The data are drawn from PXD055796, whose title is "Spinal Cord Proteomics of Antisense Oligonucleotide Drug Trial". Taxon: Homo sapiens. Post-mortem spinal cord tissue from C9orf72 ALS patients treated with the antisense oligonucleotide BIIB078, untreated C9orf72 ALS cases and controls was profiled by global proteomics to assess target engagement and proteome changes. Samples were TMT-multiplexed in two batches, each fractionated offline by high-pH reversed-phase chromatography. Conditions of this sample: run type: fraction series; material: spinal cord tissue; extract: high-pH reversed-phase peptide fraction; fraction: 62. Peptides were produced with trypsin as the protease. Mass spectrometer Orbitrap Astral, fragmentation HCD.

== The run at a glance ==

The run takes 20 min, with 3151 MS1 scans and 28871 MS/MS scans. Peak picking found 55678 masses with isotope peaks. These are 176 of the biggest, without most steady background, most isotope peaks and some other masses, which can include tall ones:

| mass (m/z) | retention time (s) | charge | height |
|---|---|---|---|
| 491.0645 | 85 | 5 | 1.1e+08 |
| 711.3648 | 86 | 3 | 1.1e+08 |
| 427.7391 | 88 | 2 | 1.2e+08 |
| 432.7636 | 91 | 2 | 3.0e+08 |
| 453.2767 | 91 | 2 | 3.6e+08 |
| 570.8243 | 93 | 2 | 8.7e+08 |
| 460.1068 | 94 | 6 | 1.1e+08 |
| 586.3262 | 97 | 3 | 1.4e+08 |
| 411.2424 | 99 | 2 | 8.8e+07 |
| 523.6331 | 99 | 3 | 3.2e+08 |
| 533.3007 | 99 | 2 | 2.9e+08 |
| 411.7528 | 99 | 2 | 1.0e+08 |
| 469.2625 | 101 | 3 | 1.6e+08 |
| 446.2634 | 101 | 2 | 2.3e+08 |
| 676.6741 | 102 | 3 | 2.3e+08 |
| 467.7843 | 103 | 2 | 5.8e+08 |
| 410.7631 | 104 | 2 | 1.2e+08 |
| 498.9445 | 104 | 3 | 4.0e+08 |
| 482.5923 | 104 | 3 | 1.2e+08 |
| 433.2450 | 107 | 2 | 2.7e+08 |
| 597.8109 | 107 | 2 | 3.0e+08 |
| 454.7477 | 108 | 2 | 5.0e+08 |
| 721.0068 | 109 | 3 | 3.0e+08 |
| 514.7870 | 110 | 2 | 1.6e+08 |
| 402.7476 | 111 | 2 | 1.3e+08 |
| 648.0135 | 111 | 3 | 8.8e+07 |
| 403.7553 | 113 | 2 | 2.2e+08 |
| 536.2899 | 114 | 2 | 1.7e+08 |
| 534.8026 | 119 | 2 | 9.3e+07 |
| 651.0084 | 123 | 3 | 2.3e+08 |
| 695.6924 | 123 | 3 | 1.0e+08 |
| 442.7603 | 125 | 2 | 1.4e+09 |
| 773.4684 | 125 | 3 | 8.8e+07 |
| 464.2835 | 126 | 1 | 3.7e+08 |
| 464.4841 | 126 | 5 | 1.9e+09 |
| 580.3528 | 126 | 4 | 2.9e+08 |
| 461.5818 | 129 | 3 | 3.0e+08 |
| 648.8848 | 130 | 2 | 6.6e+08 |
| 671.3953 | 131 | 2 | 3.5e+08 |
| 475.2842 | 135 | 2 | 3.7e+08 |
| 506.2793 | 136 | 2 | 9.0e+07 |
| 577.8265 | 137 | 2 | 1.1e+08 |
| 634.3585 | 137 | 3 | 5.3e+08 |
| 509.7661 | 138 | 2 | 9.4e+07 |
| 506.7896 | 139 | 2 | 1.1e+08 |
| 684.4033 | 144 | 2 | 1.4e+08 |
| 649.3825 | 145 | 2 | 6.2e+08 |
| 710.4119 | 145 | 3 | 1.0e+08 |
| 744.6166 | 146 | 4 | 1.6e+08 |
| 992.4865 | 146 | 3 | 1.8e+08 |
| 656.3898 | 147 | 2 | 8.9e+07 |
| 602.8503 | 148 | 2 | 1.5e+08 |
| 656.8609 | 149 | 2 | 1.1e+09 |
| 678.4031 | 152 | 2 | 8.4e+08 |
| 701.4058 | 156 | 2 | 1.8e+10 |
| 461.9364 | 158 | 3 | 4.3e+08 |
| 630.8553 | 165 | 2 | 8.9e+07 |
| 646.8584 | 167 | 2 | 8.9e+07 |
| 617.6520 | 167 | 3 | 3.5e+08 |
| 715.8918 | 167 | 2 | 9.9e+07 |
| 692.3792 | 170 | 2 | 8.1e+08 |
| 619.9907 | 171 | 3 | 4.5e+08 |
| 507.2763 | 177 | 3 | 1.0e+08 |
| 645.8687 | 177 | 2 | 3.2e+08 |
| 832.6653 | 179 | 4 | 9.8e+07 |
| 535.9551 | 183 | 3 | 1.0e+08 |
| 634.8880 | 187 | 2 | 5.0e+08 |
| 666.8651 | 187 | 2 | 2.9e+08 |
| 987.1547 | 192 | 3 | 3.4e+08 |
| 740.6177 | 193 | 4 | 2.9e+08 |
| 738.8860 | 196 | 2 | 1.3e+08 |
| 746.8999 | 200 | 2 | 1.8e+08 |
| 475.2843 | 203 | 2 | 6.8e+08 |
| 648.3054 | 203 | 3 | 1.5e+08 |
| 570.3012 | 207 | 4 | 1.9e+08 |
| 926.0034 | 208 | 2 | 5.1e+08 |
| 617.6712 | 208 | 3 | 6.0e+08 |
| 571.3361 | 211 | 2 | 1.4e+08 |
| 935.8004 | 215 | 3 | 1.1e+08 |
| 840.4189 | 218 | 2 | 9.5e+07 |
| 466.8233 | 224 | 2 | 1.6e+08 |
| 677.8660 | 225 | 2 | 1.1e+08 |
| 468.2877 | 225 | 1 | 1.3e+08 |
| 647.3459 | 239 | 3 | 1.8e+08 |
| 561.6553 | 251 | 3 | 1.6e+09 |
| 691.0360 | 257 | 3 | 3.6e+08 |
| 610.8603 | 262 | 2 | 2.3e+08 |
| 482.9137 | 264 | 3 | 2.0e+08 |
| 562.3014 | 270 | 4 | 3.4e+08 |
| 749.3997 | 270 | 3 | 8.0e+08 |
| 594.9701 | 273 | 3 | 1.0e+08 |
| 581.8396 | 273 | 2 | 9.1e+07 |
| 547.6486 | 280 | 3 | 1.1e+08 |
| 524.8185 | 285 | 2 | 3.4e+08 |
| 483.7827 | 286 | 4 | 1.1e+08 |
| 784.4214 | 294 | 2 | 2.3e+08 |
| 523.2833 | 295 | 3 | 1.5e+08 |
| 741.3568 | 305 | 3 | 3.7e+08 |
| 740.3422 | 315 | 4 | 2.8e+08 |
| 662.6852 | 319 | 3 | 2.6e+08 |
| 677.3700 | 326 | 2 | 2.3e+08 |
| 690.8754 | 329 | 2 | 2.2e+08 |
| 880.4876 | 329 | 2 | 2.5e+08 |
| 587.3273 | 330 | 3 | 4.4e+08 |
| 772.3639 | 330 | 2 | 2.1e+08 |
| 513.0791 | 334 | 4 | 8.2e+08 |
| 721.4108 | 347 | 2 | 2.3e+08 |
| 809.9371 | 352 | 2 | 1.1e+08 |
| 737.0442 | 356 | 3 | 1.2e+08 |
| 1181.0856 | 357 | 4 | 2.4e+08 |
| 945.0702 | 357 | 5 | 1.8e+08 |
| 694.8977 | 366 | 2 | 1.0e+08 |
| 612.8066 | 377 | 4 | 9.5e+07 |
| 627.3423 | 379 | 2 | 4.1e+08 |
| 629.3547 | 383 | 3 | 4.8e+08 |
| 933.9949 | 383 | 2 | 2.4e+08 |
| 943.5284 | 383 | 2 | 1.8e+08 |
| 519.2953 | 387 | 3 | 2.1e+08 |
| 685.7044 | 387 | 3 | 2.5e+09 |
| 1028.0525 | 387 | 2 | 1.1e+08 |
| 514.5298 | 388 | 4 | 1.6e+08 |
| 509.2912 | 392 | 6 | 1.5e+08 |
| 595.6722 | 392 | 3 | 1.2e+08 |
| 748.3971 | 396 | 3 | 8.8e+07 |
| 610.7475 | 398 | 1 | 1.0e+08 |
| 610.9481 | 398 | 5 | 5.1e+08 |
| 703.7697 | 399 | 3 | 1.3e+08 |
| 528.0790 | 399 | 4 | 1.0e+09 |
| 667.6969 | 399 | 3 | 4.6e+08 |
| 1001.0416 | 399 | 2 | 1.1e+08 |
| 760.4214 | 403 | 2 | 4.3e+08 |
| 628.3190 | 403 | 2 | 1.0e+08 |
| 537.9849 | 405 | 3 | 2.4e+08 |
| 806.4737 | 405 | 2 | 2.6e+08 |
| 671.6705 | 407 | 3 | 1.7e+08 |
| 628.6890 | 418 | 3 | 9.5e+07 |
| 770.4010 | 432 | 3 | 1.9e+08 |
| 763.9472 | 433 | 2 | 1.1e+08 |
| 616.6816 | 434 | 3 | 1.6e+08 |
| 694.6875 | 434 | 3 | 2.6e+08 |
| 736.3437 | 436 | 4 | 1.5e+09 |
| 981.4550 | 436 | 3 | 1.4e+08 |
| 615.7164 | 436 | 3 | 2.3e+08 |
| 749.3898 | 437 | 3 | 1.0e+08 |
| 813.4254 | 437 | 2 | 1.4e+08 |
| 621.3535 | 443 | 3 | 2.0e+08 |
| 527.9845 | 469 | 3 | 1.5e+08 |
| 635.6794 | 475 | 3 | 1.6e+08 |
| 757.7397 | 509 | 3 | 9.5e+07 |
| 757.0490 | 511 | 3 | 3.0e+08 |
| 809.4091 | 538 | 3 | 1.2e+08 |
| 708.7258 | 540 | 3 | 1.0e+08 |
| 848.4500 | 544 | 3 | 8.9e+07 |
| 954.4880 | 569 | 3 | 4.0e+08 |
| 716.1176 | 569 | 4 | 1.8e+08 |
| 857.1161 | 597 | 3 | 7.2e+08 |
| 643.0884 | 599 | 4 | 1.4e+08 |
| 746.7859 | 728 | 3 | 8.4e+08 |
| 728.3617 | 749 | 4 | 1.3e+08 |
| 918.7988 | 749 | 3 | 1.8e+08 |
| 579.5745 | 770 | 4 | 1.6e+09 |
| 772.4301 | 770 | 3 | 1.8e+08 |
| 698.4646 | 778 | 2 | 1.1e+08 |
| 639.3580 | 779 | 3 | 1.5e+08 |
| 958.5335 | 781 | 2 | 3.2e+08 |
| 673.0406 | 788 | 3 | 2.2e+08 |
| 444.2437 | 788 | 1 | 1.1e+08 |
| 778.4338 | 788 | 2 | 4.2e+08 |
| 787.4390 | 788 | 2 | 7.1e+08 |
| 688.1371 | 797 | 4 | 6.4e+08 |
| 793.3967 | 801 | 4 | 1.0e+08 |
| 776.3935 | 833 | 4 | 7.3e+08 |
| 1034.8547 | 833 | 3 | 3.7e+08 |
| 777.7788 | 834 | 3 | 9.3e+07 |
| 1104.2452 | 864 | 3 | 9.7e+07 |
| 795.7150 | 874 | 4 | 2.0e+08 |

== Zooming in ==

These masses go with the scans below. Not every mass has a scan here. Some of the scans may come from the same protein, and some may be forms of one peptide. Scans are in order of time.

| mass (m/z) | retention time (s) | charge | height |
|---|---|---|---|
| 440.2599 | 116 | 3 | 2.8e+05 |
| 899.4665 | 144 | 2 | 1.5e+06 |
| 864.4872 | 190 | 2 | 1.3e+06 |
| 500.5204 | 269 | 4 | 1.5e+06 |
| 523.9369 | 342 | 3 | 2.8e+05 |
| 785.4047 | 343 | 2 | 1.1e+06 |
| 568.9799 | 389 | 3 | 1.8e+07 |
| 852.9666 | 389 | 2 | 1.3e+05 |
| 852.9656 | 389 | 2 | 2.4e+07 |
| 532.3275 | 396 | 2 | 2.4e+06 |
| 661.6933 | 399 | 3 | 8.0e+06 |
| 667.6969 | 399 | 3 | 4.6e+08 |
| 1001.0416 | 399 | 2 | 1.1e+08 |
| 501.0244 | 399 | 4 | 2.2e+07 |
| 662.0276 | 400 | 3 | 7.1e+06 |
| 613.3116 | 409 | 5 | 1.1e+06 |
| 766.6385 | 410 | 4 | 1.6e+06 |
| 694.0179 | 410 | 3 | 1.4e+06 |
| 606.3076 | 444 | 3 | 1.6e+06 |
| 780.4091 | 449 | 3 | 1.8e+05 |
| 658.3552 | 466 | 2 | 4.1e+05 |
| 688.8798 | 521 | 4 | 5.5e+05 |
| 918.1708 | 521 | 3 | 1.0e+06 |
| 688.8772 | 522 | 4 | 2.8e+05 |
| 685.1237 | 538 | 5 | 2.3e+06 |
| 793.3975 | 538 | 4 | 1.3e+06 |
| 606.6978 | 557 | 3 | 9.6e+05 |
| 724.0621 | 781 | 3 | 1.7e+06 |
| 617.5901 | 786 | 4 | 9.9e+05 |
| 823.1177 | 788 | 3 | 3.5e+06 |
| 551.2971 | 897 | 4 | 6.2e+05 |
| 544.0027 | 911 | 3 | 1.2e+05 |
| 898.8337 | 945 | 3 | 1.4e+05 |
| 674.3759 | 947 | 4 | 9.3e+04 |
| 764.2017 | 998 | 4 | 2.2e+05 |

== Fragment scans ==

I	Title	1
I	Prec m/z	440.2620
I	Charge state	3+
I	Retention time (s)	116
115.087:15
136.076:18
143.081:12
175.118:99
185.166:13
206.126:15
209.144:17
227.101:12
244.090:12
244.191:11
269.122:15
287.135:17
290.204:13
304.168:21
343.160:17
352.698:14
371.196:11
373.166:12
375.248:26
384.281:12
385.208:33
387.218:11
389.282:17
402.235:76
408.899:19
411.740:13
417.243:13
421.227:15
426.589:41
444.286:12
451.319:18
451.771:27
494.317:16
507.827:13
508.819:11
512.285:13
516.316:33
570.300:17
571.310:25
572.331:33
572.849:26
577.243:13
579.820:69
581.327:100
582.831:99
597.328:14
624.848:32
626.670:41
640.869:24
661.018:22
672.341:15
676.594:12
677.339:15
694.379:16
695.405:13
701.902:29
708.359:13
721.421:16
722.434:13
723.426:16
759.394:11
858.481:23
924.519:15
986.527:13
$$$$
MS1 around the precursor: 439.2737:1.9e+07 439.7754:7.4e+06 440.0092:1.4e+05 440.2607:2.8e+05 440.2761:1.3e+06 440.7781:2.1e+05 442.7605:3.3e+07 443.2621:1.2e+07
Suggested sequence: (tmtpro)-RVQDVIER
How sure: 0.95
From: Disintegrin and metalloproteinase domain-containing protein 17 (ADAM17, P78536)
What each peak is:
ion	m/z
y1	175.118
b4^2	402.235
y4	516.316
b5^2	451.771
y7	858.481
y2-17	287.135
internal VQD	343.160
y7-17^2	421.227
y3	417.243
y6-18^2	371.196
y6	759.394

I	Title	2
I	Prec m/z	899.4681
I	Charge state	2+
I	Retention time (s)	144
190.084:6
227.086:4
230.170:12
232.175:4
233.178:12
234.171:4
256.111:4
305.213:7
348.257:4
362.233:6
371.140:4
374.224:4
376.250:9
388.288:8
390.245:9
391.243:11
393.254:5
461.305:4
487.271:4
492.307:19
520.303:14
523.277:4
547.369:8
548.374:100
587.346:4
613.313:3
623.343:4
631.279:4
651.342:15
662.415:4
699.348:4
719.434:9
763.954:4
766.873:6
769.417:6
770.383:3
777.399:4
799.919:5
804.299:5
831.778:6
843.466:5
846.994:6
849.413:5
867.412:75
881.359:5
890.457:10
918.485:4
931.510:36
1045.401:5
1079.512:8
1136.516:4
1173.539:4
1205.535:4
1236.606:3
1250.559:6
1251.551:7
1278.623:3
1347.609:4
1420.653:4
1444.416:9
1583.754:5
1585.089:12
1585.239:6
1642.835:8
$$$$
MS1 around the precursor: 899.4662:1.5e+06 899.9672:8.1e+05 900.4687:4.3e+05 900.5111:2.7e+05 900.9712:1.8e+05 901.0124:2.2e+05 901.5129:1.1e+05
Suggested sequence: (tmtpro)-GGTMTDPDGNPK(tmtpro)
How sure: 0.99
From: SEC14-like protein 2 (SEC14L2, O76054) (or a close relative)
What each peak is:
ion	m/z
y2	548.374
b6	867.412
y6	931.510
a3	492.307
b4	651.342
b3	520.303
precursor-18^2	890.457
y4	719.434
b8	1079.512
cleaved tag	305.213
b10	1250.559
b1	362.233
b6-18	849.413
b11	1347.609
b9	1136.516
y3	662.415
a4	623.343
y9	1278.623

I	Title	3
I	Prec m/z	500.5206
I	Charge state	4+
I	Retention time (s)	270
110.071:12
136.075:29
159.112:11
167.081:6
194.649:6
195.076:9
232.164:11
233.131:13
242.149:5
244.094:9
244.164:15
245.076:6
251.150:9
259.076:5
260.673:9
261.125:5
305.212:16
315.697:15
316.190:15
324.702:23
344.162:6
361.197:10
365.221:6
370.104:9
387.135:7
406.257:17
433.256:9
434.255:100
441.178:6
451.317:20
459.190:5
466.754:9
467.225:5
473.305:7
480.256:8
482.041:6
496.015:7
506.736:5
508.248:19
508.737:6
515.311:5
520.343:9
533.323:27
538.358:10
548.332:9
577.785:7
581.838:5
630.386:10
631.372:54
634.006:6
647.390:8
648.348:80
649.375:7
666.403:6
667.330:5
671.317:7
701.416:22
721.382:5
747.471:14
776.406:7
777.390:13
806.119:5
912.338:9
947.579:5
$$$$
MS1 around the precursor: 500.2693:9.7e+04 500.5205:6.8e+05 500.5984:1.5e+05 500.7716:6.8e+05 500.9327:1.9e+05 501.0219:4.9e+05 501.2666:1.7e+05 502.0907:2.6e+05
Suggested sequence: no confident match

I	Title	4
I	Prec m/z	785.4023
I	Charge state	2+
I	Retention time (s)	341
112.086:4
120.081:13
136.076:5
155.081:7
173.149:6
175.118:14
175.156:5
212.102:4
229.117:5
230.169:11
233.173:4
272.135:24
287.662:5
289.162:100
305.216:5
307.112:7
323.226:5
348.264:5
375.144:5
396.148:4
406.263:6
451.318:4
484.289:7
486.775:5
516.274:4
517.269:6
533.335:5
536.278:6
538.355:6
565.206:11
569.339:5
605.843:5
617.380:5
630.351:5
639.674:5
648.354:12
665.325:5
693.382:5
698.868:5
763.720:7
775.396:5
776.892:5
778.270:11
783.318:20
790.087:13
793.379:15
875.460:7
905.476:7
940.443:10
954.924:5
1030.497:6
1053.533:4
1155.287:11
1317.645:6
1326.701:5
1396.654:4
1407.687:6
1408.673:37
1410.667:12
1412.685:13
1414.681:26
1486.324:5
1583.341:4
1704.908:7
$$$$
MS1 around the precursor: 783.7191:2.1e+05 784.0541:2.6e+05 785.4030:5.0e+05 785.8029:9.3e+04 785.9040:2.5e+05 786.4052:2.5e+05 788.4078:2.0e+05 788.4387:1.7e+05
Suggested sequence: (tmtpro)-AC(cam)EQFLLDNR
How sure: 0.99
From: Isoform 2 of Acyl-coenzyme A thioesterase 11 (ACOT11, Q8WXI4-2)
What each peak is:
ion	m/z
y2	289.162
y2-17	272.135
b4	793.379
y1	175.118
imm F	120.081
internal C(cam)EQF	565.206
b5	940.443
y7	905.476
y4	517.269
b2	536.278
precursor-17^2	776.892
b3	665.325
y5	630.351
b6	1053.533
imm R-17	112.086

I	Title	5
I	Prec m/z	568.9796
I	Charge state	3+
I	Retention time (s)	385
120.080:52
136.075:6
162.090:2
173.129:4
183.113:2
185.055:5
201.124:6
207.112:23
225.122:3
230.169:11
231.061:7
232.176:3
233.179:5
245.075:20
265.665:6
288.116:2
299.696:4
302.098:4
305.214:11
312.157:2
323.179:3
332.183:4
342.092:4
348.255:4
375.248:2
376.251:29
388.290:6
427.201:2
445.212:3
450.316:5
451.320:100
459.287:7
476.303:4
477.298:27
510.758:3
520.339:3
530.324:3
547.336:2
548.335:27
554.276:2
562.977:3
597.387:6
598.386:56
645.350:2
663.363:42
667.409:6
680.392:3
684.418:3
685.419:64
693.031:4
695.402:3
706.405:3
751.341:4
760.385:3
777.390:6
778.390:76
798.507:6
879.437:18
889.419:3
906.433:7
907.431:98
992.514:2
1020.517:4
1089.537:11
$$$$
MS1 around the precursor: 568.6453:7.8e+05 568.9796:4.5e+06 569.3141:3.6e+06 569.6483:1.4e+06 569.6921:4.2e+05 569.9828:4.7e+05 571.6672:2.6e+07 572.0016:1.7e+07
Suggested sequence: (tmtpro)-ATADDELSFK(tmtpro)
How sure: 0.99
From: Growth factor receptor-bound protein 2 (GRB2, P62993)
What each peak is:
ion	m/z
y1	451.320
b6	907.431
b5	778.390
y3	685.419
y2	598.386
imm F	120.080
b4	663.363
b1	376.251
b3	548.335
b2	477.298
internal DE	245.075
a6	879.437
b8-18	1089.537
cleaved tag	305.214
internal DD	231.061
b2-18	459.287
y3-18	667.409
y4	798.507
internal LS	201.124
internal LS-28	173.129
y2^2	299.696
a1	348.255
b7	1020.517
internal ADD	302.098
b3-18	530.324
b5-18	760.385
b6-18	889.419
a3	520.339
precursor-18^3	562.977
internal LS-18	183.113
b4-18	645.350
internal TAD	288.116
a7	992.514

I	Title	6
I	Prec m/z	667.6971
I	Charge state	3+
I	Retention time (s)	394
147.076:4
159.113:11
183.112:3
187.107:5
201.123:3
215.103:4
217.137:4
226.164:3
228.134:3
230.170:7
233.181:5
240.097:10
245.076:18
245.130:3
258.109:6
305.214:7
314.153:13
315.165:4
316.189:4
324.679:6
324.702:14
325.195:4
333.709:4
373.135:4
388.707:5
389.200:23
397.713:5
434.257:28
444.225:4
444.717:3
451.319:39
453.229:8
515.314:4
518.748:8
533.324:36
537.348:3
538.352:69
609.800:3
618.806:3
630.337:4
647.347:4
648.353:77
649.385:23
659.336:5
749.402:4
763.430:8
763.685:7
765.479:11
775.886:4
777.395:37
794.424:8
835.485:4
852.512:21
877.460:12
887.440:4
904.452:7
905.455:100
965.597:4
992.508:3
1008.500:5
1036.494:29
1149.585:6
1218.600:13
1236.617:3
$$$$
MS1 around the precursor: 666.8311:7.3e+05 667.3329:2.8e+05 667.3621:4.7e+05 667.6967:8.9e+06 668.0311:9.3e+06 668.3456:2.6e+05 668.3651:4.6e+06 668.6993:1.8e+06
Suggested sequence: (tmtpro)-EVDEQMLSVQSK(tmtpro)
How sure: 0.99
From: Tubulin beta-4A chain (TUBB4A, P04350)
What each peak is:
ion	m/z
b5	905.455
b3	648.353
y2	538.352
y1	451.319
b4	777.395
b2	533.324
b6	1036.494
b1	434.257
y3-17	649.385
y5	852.512
internal DE	245.076
y3-18^2	324.702
b8-18	1218.600
a5	877.460
y4	765.479
internal SV-28	159.113
internal EQ-18	240.097
cleaved tag	305.214
internal EQ	258.109
b7	1149.585
internal SV	187.107
a6	1008.500
internal VD	215.103
internal DEQ	373.135
y3-17^2	325.195
b5-18	887.440
y6	965.597
a4	749.402
internal ML-28	217.137
b3-18	630.337
b2-18	515.314
y5-17	835.485
internal SVQ	315.165
y3^2	333.709
y1^2	226.164
internal LS	201.123
internal LS-18	183.112
internal VQ	228.134
internal ML	245.130
b8	1236.617

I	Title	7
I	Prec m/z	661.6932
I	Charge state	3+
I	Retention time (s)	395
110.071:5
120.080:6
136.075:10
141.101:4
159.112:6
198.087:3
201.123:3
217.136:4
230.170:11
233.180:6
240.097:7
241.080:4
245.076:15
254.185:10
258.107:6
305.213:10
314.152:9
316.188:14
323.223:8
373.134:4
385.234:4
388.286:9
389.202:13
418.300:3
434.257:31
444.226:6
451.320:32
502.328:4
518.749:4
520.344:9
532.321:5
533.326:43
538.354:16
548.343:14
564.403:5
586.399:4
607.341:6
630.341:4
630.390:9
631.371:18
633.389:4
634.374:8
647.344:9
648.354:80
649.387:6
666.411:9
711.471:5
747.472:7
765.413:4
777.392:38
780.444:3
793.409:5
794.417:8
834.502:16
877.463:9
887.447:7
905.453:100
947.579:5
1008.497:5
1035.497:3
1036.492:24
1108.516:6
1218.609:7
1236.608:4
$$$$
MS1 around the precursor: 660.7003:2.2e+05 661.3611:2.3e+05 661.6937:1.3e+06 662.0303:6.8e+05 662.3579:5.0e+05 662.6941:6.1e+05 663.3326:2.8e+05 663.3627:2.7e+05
Relative to scan 6, this peptide measures about 18.01 Da lighter. The peaks in common include that scan's b1, b2, b3, b4, b5, b6, b8 and y1. Moved by the same mass: that scan's y2 to 520.344, y4 to 747.472, y5 to 834.502, y6 to 947.579.
Suggested sequence: (tmtpro)-EVDEQMLSVQS(-h2o)K(tmtpro)
How sure: 0.60
Close rivals: (tmtpro)-EVDEQMLS(-h2o)VQSK(tmtpro) (0.10); other (0.30)
Positional isomers that this scan does not fully resolve.
From: Tubulin beta-4A chain (TUBB4A, P04350), if the peptide is right
What each peak is (first sequence):
ion	m/z
b5	905.453
b3	648.354
b2	533.326
b4	777.392
y1	451.320
b1	434.257
b6	1036.492
y3-17	631.371
y5	834.502
internal DE	245.076
y3-17^2	316.188
cleaved tag	305.213
y3-18	630.390
a5	877.463
y2	520.344
b8-18	1218.609
y4	747.472
b5-18	887.447
internal EQ-18	240.097
internal EQ	258.107
a6	1008.497
y6	947.579
b3-18	630.341
internal DEQ	373.134
b8	1236.608
y2-18	502.328
internal LS	201.123
internal QS(-h2o)	198.087

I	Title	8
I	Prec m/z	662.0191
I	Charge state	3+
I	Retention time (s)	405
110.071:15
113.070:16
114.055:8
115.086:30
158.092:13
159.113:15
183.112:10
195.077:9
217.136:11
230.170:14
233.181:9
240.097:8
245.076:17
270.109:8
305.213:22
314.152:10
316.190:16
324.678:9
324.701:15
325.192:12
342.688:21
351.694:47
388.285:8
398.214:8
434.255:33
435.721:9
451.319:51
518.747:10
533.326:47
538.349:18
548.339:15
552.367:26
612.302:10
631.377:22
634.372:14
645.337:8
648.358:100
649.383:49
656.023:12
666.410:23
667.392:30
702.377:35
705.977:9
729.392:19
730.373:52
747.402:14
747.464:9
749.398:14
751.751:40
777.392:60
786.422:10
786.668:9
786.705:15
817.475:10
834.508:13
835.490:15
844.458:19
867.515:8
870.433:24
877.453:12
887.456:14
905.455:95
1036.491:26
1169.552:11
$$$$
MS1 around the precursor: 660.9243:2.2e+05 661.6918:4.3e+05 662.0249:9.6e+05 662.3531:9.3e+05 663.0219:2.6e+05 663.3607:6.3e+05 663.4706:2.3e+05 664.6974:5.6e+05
Against scan 6, the neutral mass is about 17.03 Da lighter. The peaks in common include scan 6's b1, b2, b3, b4, b5, b6, y1 and y2. Moved by the same mass, divided by the ion's charge: that scan's y3^2 to 325.192, y5 to 835.490.
Suggested sequence: (tmtpro)-EVDEQMLSVQ(-nh3)SK(tmtpro)
How sure: 0.65
Close rivals: other (0.35)
From: Tubulin beta-4A chain (TUBB4A, P04350), if the peptide is right
What each peak is:
ion	m/z
b3	648.358
b5	905.455
b4	777.392
y1	451.319
y3	649.383
b2	533.326
b1	434.255
b6	1036.491
cleaved tag	305.213
y3-18	631.377
y2	538.349
internal DE	245.076
y3-18^2	316.190
y5	835.490
b5-18	887.456
a4	749.398
y3^2	325.192
a5	877.453
precursor-18^3	656.023
y5-18	817.475

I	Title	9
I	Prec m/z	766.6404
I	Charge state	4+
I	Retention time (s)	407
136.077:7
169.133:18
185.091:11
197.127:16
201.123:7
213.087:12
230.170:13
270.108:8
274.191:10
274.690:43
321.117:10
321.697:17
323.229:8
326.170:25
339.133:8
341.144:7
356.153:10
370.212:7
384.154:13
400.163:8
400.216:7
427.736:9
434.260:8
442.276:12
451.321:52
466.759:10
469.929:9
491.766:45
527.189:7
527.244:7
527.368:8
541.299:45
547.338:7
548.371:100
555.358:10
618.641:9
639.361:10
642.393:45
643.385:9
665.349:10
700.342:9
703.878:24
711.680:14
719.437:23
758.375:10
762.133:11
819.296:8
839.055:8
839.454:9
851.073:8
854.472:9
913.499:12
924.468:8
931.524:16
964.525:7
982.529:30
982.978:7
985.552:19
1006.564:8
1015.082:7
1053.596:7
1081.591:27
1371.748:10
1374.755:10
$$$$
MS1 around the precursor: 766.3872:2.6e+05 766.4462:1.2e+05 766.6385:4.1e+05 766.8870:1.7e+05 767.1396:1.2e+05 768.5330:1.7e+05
Suggested sequence: (tmtpro)-HISPDQVPVEYGGTMTDPDGNPK(tmtpro) selected as M+1
How sure: 0.99
From: SEC14-like protein 2 (SEC14L2, O76054)
What each peak is:
ion	m/z
y2	548.371
y1	451.321
b7^2	541.299
b3	642.393
b6^2	491.766
y2^2	274.690
b6	982.529
b7	1081.591
internal PVE	326.170
b10^2	703.878
y4	719.437
internal VP-28	169.133
b3^2	321.697
internal VP	197.127
y6	931.524
internal PDGN	384.154
internal PD	213.087
y6-18	913.499
b1	442.276
precursor-17^4	762.133
internal SP	185.091
b2	555.358
b9^2	639.361
b5	854.472
b5^2	427.736
a2	527.368
internal PDG	270.108
internal IS	201.123
a7	1053.596
y16-17^2	982.978
imm Y	136.077
b6-18	964.525
internal PDQ	341.144

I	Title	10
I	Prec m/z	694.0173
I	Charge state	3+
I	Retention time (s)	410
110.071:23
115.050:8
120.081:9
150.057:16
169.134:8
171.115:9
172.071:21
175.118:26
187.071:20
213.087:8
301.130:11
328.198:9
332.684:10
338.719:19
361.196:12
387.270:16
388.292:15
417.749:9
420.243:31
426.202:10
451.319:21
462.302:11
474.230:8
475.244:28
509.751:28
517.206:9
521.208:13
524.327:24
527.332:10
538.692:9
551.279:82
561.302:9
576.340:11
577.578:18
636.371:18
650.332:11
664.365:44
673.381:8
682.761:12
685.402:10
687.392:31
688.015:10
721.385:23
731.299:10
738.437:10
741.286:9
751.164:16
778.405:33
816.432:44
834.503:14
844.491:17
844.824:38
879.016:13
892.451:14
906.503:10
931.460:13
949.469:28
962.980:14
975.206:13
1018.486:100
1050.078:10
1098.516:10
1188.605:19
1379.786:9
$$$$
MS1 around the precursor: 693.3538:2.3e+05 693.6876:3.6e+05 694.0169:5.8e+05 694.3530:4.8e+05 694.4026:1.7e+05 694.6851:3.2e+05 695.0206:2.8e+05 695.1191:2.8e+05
Suggested sequence: (tmtpro)-DMLGGNGISDEYHVIR
How sure: 0.99
From: Glutaryl-CoA dehydrogenase, mitochondrial (GCDH, Q92947)
What each peak is:
ion	m/z
y8	1018.486
b2	551.279
y6	816.432
b3	664.365
b5	778.405
b1	420.243
y5	687.392
b7	949.469
y8^2	509.751
y1	175.118
y4	524.327
b4	721.385
imm H	110.071
internal GN	172.071
y10	1188.605
a3	636.371
y3	387.270
b6	892.451
y7	931.460
internal YH	301.130
precursor-18^3	688.015
internal GG	115.050

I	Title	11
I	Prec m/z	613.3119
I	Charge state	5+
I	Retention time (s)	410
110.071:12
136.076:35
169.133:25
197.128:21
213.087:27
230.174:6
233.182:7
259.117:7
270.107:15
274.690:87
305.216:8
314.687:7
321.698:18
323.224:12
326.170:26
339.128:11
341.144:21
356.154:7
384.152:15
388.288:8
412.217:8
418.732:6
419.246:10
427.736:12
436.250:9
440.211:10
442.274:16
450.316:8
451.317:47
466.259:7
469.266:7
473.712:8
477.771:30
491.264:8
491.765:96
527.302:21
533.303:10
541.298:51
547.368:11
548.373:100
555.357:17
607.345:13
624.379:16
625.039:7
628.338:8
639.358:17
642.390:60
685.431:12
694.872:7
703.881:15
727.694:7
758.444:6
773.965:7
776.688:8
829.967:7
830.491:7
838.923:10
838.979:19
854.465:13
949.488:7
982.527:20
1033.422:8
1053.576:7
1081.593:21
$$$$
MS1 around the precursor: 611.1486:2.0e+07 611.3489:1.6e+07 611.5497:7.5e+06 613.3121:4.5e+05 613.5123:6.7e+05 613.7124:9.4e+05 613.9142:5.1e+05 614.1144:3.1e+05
Suggested sequence: (tmtpro)-HISPDQVPVEYGGTMTDPDGNPK(tmtpro)
How sure: 0.99
From: SEC14-like protein 2 (SEC14L2, O76054)
What each peak is:
ion	m/z
y2	548.373
b6^2	491.765
y2^2	274.690
b3	642.390
b7^2	541.298
y1	451.317
imm Y	136.076
internal PD	213.087
internal PVE	326.170
internal VP-28	169.133
internal VP	197.128
internal PDQ	341.144
b7	1081.593
b6	982.527
b3^2	321.698
b2	555.357
b9^2	639.358
b1	442.274
b3-18	624.379
b10^2	703.881
internal PDG	270.107
internal PDGN	384.152
b5	854.465
b5^2	427.736
imm H	110.071
internal PDQV	440.211
cleaved tag	305.216
b15-18^2	949.488
b10-18^2	694.872
y6^2	466.259
b5-18^2	418.732

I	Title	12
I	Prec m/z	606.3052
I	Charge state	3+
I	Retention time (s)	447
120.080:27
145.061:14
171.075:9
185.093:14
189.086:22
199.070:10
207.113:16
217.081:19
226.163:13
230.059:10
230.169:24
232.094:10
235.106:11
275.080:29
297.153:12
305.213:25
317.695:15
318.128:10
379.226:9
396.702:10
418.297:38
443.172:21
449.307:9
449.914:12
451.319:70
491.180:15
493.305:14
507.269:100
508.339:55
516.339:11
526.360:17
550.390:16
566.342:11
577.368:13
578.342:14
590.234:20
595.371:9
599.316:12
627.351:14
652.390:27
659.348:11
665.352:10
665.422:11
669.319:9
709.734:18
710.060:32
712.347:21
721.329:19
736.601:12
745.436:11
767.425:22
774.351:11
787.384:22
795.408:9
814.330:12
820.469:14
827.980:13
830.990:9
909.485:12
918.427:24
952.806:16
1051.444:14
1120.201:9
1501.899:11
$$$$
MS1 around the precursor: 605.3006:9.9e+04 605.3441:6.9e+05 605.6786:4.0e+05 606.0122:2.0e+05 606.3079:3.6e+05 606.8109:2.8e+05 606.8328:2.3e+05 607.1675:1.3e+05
Suggested sequence: C(cam)NVSFLLSEDGSGK(tmtpro)
How sure: 0.99
From: Hexokinase-1 (HK1, P19367)
What each peak is:
ion	m/z
y1	451.319
y2	508.339
b2	275.080
imm F	120.080
y4	652.390
cleaved tag	305.213
y5	767.425
b4-18	443.172
b5-18	590.234
b6	721.329
y4-18^2	317.695
y3-17	578.342
y1^2	226.163
y3	595.371

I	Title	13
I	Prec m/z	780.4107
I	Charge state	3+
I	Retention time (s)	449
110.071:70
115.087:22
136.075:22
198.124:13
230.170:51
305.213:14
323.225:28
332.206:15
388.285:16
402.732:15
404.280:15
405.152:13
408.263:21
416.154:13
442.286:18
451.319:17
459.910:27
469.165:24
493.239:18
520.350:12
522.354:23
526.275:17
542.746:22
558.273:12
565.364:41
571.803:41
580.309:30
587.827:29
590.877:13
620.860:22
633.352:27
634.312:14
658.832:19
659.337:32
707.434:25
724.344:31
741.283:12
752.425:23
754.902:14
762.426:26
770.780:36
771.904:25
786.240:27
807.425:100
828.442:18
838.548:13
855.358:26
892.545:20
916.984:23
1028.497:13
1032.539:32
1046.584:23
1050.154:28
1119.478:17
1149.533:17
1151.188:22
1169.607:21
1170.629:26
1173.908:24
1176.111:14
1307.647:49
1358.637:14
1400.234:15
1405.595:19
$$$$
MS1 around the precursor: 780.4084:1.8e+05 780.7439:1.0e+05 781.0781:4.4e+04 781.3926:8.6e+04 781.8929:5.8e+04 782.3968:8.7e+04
Suggested sequence: (tmtpro)-MELEPQHYDVDINK(tmtpro)
How sure: 0.90
From: Pleckstrin homology domain-containing family A member 6 (PLEKHA6, Q9Y2H5)
What each peak is:
ion	m/z
b4	807.425
imm H	110.071
y2	565.364
b6	1032.539
b9^2	724.344
y7	1170.629
imm Y	136.075
b7	1169.607
a1	408.263
y5	892.545
y1	451.319
cleaved tag	305.213
internal HYD	416.154

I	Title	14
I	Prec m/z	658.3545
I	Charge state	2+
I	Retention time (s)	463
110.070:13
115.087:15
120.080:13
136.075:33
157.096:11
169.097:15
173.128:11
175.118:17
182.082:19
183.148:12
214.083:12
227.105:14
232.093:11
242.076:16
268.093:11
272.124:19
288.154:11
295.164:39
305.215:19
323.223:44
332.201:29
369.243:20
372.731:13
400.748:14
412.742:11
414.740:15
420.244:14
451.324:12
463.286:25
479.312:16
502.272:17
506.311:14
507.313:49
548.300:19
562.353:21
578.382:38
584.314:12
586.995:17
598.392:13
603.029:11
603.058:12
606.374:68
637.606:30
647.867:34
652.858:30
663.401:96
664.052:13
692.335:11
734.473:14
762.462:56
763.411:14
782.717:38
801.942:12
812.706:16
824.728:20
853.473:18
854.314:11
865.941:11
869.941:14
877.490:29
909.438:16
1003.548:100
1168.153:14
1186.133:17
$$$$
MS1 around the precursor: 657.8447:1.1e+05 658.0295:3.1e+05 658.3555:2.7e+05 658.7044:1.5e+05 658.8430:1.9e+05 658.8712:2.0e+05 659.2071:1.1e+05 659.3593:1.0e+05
Suggested sequence: (tmtpro)-TTVGVDGSLY
How sure: 0.99
From: Hexokinase-1 (HK1, P19367)
What each peak is:
ion	m/z
b8-18	1003.548
b4	663.401
b3	606.374
b5	762.462
b2	507.313
y2	295.164
a3	578.382
imm Y	136.075
b6	877.490
y1	182.082
cleaved tag	305.215
internal GVD	272.124
a2	479.312
a5	734.473

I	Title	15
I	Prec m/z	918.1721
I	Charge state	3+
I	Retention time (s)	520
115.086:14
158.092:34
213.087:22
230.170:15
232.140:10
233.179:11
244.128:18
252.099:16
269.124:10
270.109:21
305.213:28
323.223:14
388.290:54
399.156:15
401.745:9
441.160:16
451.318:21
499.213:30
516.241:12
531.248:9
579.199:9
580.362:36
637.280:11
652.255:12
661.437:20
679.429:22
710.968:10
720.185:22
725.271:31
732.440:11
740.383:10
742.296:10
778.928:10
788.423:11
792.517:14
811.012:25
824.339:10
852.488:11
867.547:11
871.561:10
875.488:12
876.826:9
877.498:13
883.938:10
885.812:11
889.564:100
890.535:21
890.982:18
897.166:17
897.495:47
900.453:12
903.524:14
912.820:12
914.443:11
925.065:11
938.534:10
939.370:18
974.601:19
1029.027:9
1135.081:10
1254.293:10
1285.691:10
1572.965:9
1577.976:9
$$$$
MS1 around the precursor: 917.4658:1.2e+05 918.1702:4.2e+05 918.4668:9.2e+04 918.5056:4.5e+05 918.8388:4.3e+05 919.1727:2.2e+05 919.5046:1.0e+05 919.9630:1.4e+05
Suggested sequence: (ac)-SREM(ox)QDVDLAEVK(tmtpro)PLVEK(tmtpro)
How sure: 0.99
From: Protein NDRG1 (NDRG1, Q92597)
What each peak is:
ion	m/z
y5	889.564
y2	580.362
cleaved tag	305.213
y9^2	811.012
y3	679.429
y1	451.318
y6^2	661.437
y12^2	974.601
y4	792.517
y10^2	867.547
y11^2	925.065
y5-18	871.561
b2-17	269.124
y7^2	710.968
b15-17^2	1029.027

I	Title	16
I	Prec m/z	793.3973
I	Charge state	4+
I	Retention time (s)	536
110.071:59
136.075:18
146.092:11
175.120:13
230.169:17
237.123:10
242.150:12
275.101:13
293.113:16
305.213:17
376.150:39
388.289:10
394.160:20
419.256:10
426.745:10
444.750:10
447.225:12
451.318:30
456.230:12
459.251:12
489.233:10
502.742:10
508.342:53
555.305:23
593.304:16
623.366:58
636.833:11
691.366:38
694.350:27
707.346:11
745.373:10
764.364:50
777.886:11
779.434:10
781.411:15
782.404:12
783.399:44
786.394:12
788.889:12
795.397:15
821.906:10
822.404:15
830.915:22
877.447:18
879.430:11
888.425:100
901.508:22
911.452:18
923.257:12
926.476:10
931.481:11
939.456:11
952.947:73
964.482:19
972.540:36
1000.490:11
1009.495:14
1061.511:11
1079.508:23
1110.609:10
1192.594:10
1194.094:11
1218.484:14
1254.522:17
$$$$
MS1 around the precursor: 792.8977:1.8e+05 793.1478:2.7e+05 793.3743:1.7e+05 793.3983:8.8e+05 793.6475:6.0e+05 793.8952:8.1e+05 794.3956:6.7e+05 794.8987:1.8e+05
Suggested sequence: (tmtpro)-NASNPLAHYDTTADEILQQC(cam)DGK(tmtpro) selected as M+1
How sure: 0.99
From: Cystathionine beta-synthase (CBS, P35520)
What each peak is:
ion	m/z
b14^2	888.425
b15^2	952.947
imm H	110.071
y3	623.366
y2	508.342
y4	783.399
b4	691.366
b7	972.540
y1	451.318
b10^2	694.350
b8^2	555.305
b6	901.508
b13^2	830.915
y5	911.452
imm Y	136.075
cleaved tag	305.213
b12^2	795.397
b13-17^2	822.404
b16^2	1009.495
internal LQ	242.150
precursor-17^4	788.889
y5-18^2	447.225
b12-18^2	786.394
y5^2	456.230
b19^2	1194.094
b9^2	636.833
b14-18^2	879.430
b16-18^2	1000.490
b1	419.256
b13-18^2	821.906

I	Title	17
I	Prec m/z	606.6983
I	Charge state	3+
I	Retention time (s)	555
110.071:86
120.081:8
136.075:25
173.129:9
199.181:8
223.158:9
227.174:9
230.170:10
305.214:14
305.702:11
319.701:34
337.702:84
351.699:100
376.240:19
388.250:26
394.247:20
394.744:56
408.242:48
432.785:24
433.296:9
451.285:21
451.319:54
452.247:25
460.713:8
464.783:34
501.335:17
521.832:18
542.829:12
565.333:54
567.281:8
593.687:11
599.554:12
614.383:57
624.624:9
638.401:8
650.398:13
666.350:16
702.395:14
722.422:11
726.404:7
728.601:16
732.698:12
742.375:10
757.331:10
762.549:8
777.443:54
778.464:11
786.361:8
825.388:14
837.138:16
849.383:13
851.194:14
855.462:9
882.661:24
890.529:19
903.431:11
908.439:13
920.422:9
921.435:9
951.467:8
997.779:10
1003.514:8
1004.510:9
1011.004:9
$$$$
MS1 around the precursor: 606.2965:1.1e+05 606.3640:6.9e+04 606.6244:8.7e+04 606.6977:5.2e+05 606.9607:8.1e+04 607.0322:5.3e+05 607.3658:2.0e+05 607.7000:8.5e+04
Suggested sequence: (tmtpro)-M(ox)IHILLYYK(tmtpro)
How sure: 0.99
From: 26S proteasome non-ATPase regulatory subunit 10 (PSMD10, O75832)
What each peak is:
ion	m/z
b3^2	351.699
imm H	110.071
y2	614.383
b2	565.333
y3	777.443
y1	451.319
b4^2	408.242
b5^2	464.783
b1	452.247
imm Y	136.075
y4	890.529
b2-64	501.335
cleaved tag	305.214
b3	702.395
internal IL	227.174
internal IL-28	199.181

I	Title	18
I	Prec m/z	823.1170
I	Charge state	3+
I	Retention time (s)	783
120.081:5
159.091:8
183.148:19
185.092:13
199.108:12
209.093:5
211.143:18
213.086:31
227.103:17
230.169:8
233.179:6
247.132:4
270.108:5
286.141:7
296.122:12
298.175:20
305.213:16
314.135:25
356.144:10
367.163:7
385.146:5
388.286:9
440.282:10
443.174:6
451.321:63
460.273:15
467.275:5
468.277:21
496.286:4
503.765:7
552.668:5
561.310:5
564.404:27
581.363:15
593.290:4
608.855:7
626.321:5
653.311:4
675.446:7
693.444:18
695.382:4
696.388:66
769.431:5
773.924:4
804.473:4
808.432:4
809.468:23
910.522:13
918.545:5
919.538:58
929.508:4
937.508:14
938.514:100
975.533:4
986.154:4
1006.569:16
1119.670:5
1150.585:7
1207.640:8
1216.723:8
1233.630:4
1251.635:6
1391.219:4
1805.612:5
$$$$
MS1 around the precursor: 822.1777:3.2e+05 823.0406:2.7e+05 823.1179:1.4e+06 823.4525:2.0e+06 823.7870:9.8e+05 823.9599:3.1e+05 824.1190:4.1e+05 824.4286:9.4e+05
Suggested sequence: (tmtpro)-YIDLEPDTPLSPEELK(tmtpro)
How sure: 0.99
From: Pleckstrin homology domain-containing family A member 6 (PLEKHA6, Q9Y2H5)
What each peak is:
ion	m/z
b5	938.514
b3	696.388
y1	451.321
y5	919.538
internal PD	213.086
y2	564.404
internal PDT	314.135
b4	809.468
b1	468.277
internal PLS	298.175
internal PL-28	183.148
internal PL	211.143
y3	693.444
internal EP	227.103
y6	1006.569
cleaved tag	305.213
b2	581.363
y5^2	460.273
a5	910.522
internal SP	185.092
internal TP	199.108
internal PDT-18	296.122
internal PEE	356.144
a1	440.282
y8	1216.723
b7	1150.585
y8^2	608.855
y3-18	675.446
b8	1251.635
internal EPDT	443.174
internal EP-18	209.093
y7	1119.670
y4-18	804.473
b8-18	1233.630
internal PLSPEE	653.311

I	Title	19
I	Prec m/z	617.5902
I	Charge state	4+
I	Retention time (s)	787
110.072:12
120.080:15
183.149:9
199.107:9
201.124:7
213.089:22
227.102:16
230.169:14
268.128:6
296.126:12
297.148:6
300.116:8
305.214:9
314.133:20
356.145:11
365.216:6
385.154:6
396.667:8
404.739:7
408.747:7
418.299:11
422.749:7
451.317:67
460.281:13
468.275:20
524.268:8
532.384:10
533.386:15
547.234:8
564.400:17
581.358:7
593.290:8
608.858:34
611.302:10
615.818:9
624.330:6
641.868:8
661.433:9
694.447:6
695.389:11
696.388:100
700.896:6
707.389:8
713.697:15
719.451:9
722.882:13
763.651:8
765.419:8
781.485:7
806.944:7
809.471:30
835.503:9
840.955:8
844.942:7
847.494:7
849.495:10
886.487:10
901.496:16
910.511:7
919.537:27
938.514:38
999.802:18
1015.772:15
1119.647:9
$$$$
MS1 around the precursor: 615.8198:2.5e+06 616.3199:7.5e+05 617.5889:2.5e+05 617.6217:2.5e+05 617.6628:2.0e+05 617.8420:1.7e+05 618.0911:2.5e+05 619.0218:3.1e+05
Same neutral mass as scan 18, in a different charge state and at about the same time. Recurring here: scan 18's b4, b5, y1, y2, y5, y5^2, y7 and y8^2.
Suggested sequence: (tmtpro)-YIDLEPDTPLSPEELK(tmtpro)
How sure: 0.99
From: Pleckstrin homology domain-containing family A member 6 (PLEKHA6, Q9Y2H5)
What each peak is:
ion	m/z
b3	696.388
y1	451.317
b5	938.514
y8^2	608.858
b4	809.471
y5	919.537
internal PDT	314.133
b1	468.275
y2	564.400
internal EP	227.102
y5^2	460.281
internal PEE	356.145
internal PDTPLS	611.302
y13^2	886.487
y7	1119.647
internal TP	199.107
cleaved tag	305.214
y11^2	765.419
internal PDTPL	524.268
a5	910.511
internal LS	201.124
b2	581.358

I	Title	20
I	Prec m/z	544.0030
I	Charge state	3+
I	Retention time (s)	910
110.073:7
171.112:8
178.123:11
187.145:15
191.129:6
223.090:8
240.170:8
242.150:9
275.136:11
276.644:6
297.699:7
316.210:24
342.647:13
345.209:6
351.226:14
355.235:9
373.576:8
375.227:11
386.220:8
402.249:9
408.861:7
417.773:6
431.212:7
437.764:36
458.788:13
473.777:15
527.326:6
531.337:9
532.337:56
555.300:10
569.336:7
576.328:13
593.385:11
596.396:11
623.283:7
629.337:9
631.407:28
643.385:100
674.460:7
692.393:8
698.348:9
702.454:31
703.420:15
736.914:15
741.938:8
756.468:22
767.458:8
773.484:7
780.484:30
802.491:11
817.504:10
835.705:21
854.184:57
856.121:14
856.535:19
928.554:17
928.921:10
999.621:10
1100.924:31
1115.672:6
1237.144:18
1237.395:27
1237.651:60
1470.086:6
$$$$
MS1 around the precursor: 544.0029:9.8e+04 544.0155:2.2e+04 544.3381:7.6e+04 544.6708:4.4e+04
Suggested sequence: (tmtpro)-NLVAATLGAILNR
How sure: 0.99
From: Hexokinase-1 (HK1, P19367)
What each peak is:
ion	m/z
y6	643.385
b2	532.337
b4	702.454
b3	631.407
y7	756.468
y9	928.554
internal VAA	242.150
y3	402.249
internal LVAA	355.235
b5	773.484
y5-17	569.336
b9	1115.672

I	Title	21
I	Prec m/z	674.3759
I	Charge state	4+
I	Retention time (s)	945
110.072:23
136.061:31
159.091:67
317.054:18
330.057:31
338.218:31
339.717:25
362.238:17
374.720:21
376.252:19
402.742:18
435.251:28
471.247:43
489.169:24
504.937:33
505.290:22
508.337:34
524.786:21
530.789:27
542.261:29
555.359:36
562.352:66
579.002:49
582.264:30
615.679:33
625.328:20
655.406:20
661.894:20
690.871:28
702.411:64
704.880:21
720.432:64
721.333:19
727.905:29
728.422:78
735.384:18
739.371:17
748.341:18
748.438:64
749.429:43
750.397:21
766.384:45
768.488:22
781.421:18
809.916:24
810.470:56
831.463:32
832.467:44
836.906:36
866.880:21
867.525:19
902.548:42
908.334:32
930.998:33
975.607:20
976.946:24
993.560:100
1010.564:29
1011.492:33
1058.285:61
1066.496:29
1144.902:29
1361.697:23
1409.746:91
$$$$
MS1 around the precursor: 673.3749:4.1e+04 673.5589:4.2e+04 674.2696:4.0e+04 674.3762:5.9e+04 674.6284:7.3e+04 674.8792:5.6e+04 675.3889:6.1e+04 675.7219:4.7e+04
Suggested sequence: (tmtpro)-ISGWTQALPDMVVSHLFGK(tmtpro)
How sure: 0.90
From: Protein NDRG1 (NDRG1, Q92597)
What each peak is:
ion	m/z
imm W	159.091
b3	562.352
y2	508.337
b5-18	831.463
imm H	110.072
y4	768.488
y3	655.406

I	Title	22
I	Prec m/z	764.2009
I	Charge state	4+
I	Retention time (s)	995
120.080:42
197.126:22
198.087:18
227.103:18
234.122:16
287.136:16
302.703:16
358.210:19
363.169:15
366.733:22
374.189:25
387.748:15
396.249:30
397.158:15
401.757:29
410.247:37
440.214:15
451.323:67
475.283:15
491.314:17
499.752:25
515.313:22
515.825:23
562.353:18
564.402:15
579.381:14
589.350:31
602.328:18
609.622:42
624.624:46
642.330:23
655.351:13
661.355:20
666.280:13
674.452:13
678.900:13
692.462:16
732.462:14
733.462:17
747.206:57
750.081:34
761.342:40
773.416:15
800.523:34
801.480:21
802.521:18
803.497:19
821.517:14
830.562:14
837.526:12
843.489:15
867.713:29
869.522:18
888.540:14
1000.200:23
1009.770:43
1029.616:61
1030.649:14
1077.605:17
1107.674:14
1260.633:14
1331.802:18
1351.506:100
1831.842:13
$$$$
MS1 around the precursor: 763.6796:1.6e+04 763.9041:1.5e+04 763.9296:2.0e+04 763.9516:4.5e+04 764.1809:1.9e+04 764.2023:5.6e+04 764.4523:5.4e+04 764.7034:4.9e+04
Suggested sequence: (tmtpro)-SVLQSPLFSQILSLQTSVQQLK(tmtpro) selected as M+1
How sure: 0.90
From: Multiple PDZ domain protein (MPDZ, O75970)
What each peak is:
ion	m/z
y1	451.323
b7	1029.616
imm F	120.080
b5-18	801.480
y4-17	803.497
y9-17	1331.802
b2	491.314
b4 iso1	733.462
y3	692.462
y2	564.402
b4	732.462
y7	1107.674
y3-18	674.452

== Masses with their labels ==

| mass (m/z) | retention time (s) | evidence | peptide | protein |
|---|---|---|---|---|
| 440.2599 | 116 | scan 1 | (tmtpro)-RVQDVIER | ADAM17 |
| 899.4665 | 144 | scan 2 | (tmtpro)-GGTMTDPDGNPK(tmtpro) | SEC14L2 (or a close relative) |
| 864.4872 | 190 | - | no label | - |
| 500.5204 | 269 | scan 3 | no label | - |
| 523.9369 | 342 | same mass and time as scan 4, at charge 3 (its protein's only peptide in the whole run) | (tmtpro)-AC(cam)EQFLLDNR | ACOT11 (rests on one peptide) |
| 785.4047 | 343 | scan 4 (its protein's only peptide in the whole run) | (tmtpro)-AC(cam)EQFLLDNR | ACOT11 (rests on one peptide) |
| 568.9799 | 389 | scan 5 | (tmtpro)-ATADDELSFK(tmtpro) | GRB2 |
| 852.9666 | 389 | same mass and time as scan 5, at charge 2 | (tmtpro)-ATADDELSFK(tmtpro) | GRB2 |
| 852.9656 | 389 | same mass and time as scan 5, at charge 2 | (tmtpro)-ATADDELSFK(tmtpro) | GRB2 |
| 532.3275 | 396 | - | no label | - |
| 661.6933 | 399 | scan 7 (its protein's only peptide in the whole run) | (tmtpro)-EVDEQMLSVQS(-h2o)K(tmtpro) (uncertain) | TUBB4A, if the peptide is right (rests on one peptide) |
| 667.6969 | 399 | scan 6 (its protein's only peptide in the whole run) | (tmtpro)-EVDEQMLSVQSK(tmtpro) | TUBB4A (rests on one peptide) |
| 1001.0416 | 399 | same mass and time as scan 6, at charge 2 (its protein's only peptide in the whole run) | (tmtpro)-EVDEQMLSVQSK(tmtpro) | TUBB4A (rests on one peptide) |
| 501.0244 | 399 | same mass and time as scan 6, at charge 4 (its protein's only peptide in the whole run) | (tmtpro)-EVDEQMLSVQSK(tmtpro) | TUBB4A (rests on one peptide) |
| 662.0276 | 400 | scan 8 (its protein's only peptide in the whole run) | (tmtpro)-EVDEQMLSVQ(-nh3)SK(tmtpro) (uncertain) | TUBB4A, if the peptide is right (rests on one peptide) |
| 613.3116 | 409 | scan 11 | (tmtpro)-HISPDQVPVEYGGTMTDPDGNPK(tmtpro) | SEC14L2 |
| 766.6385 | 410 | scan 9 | (tmtpro)-HISPDQVPVEYGGTMTDPDGNPK(tmtpro) selected as M+1 | SEC14L2 |
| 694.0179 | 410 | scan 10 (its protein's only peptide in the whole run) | (tmtpro)-DMLGGNGISDEYHVIR | GCDH (rests on one peptide) |
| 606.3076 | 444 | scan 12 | C(cam)NVSFLLSEDGSGK(tmtpro) | HK1 |
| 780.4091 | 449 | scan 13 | (tmtpro)-MELEPQHYDVDINK(tmtpro) | PLEKHA6 |
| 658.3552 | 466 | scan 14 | (tmtpro)-TTVGVDGSLY | HK1 |
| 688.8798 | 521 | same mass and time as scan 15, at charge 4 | (ac)-SREM(ox)QDVDLAEVK(tmtpro)PLVEK(tmtpro) | NDRG1 |
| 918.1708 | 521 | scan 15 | (ac)-SREM(ox)QDVDLAEVK(tmtpro)PLVEK(tmtpro) | NDRG1 |
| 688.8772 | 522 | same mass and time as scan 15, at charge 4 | (ac)-SREM(ox)QDVDLAEVK(tmtpro)PLVEK(tmtpro) | NDRG1 |
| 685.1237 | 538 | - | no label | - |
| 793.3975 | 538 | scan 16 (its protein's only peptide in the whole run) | (tmtpro)-NASNPLAHYDTTADEILQQC(cam)DGK(tmtpro) selected as M+1 | CBS (rests on one peptide) |
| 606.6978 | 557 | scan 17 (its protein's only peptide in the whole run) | (tmtpro)-M(ox)IHILLYYK(tmtpro) | PSMD10 (rests on one peptide) |
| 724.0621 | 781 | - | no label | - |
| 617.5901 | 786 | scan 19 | (tmtpro)-YIDLEPDTPLSPEELK(tmtpro) | PLEKHA6 |
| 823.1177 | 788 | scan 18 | (tmtpro)-YIDLEPDTPLSPEELK(tmtpro) | PLEKHA6 |
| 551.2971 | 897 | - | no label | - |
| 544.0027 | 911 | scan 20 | (tmtpro)-NLVAATLGAILNR | HK1 |
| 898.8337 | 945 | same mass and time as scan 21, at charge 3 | (tmtpro)-ISGWTQALPDMVVSHLFGK(tmtpro) | NDRG1 |
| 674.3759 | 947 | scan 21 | (tmtpro)-ISGWTQALPDMVVSHLFGK(tmtpro) | NDRG1 |
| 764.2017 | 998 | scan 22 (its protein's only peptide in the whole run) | (tmtpro)-SVLQSPLFSQILSLQTSVQQLK(tmtpro) selected as M+1 | MPDZ (rests on one peptide) |

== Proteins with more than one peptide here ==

- Scans 2, 9 and 11: 2 peptides of SEC14-like protein 2 (SEC14L2, O76054). These scans cover residues 231-253 of its 403 residues. 1 of the peptides could also come from a close relative.
- Scans 12, 14 and 20: 3 peptides of Hexokinase-1 (HK1, P19367). These scans cover residues 384-396, 408-417 and 886-899 of its 917 residues.
- Scans 13, 18 and 19: 2 peptides of Pleckstrin homology domain-containing family A member 6 (PLEKHA6, Q9Y2H5). These scans cover residues 903-916 and 930-945 of its 1048 residues.
- Scans 15 and 21: 2 peptides of Protein NDRG1 (NDRG1, Q92597). These scans cover residues 2-19 and 180-198 of its 394 residues.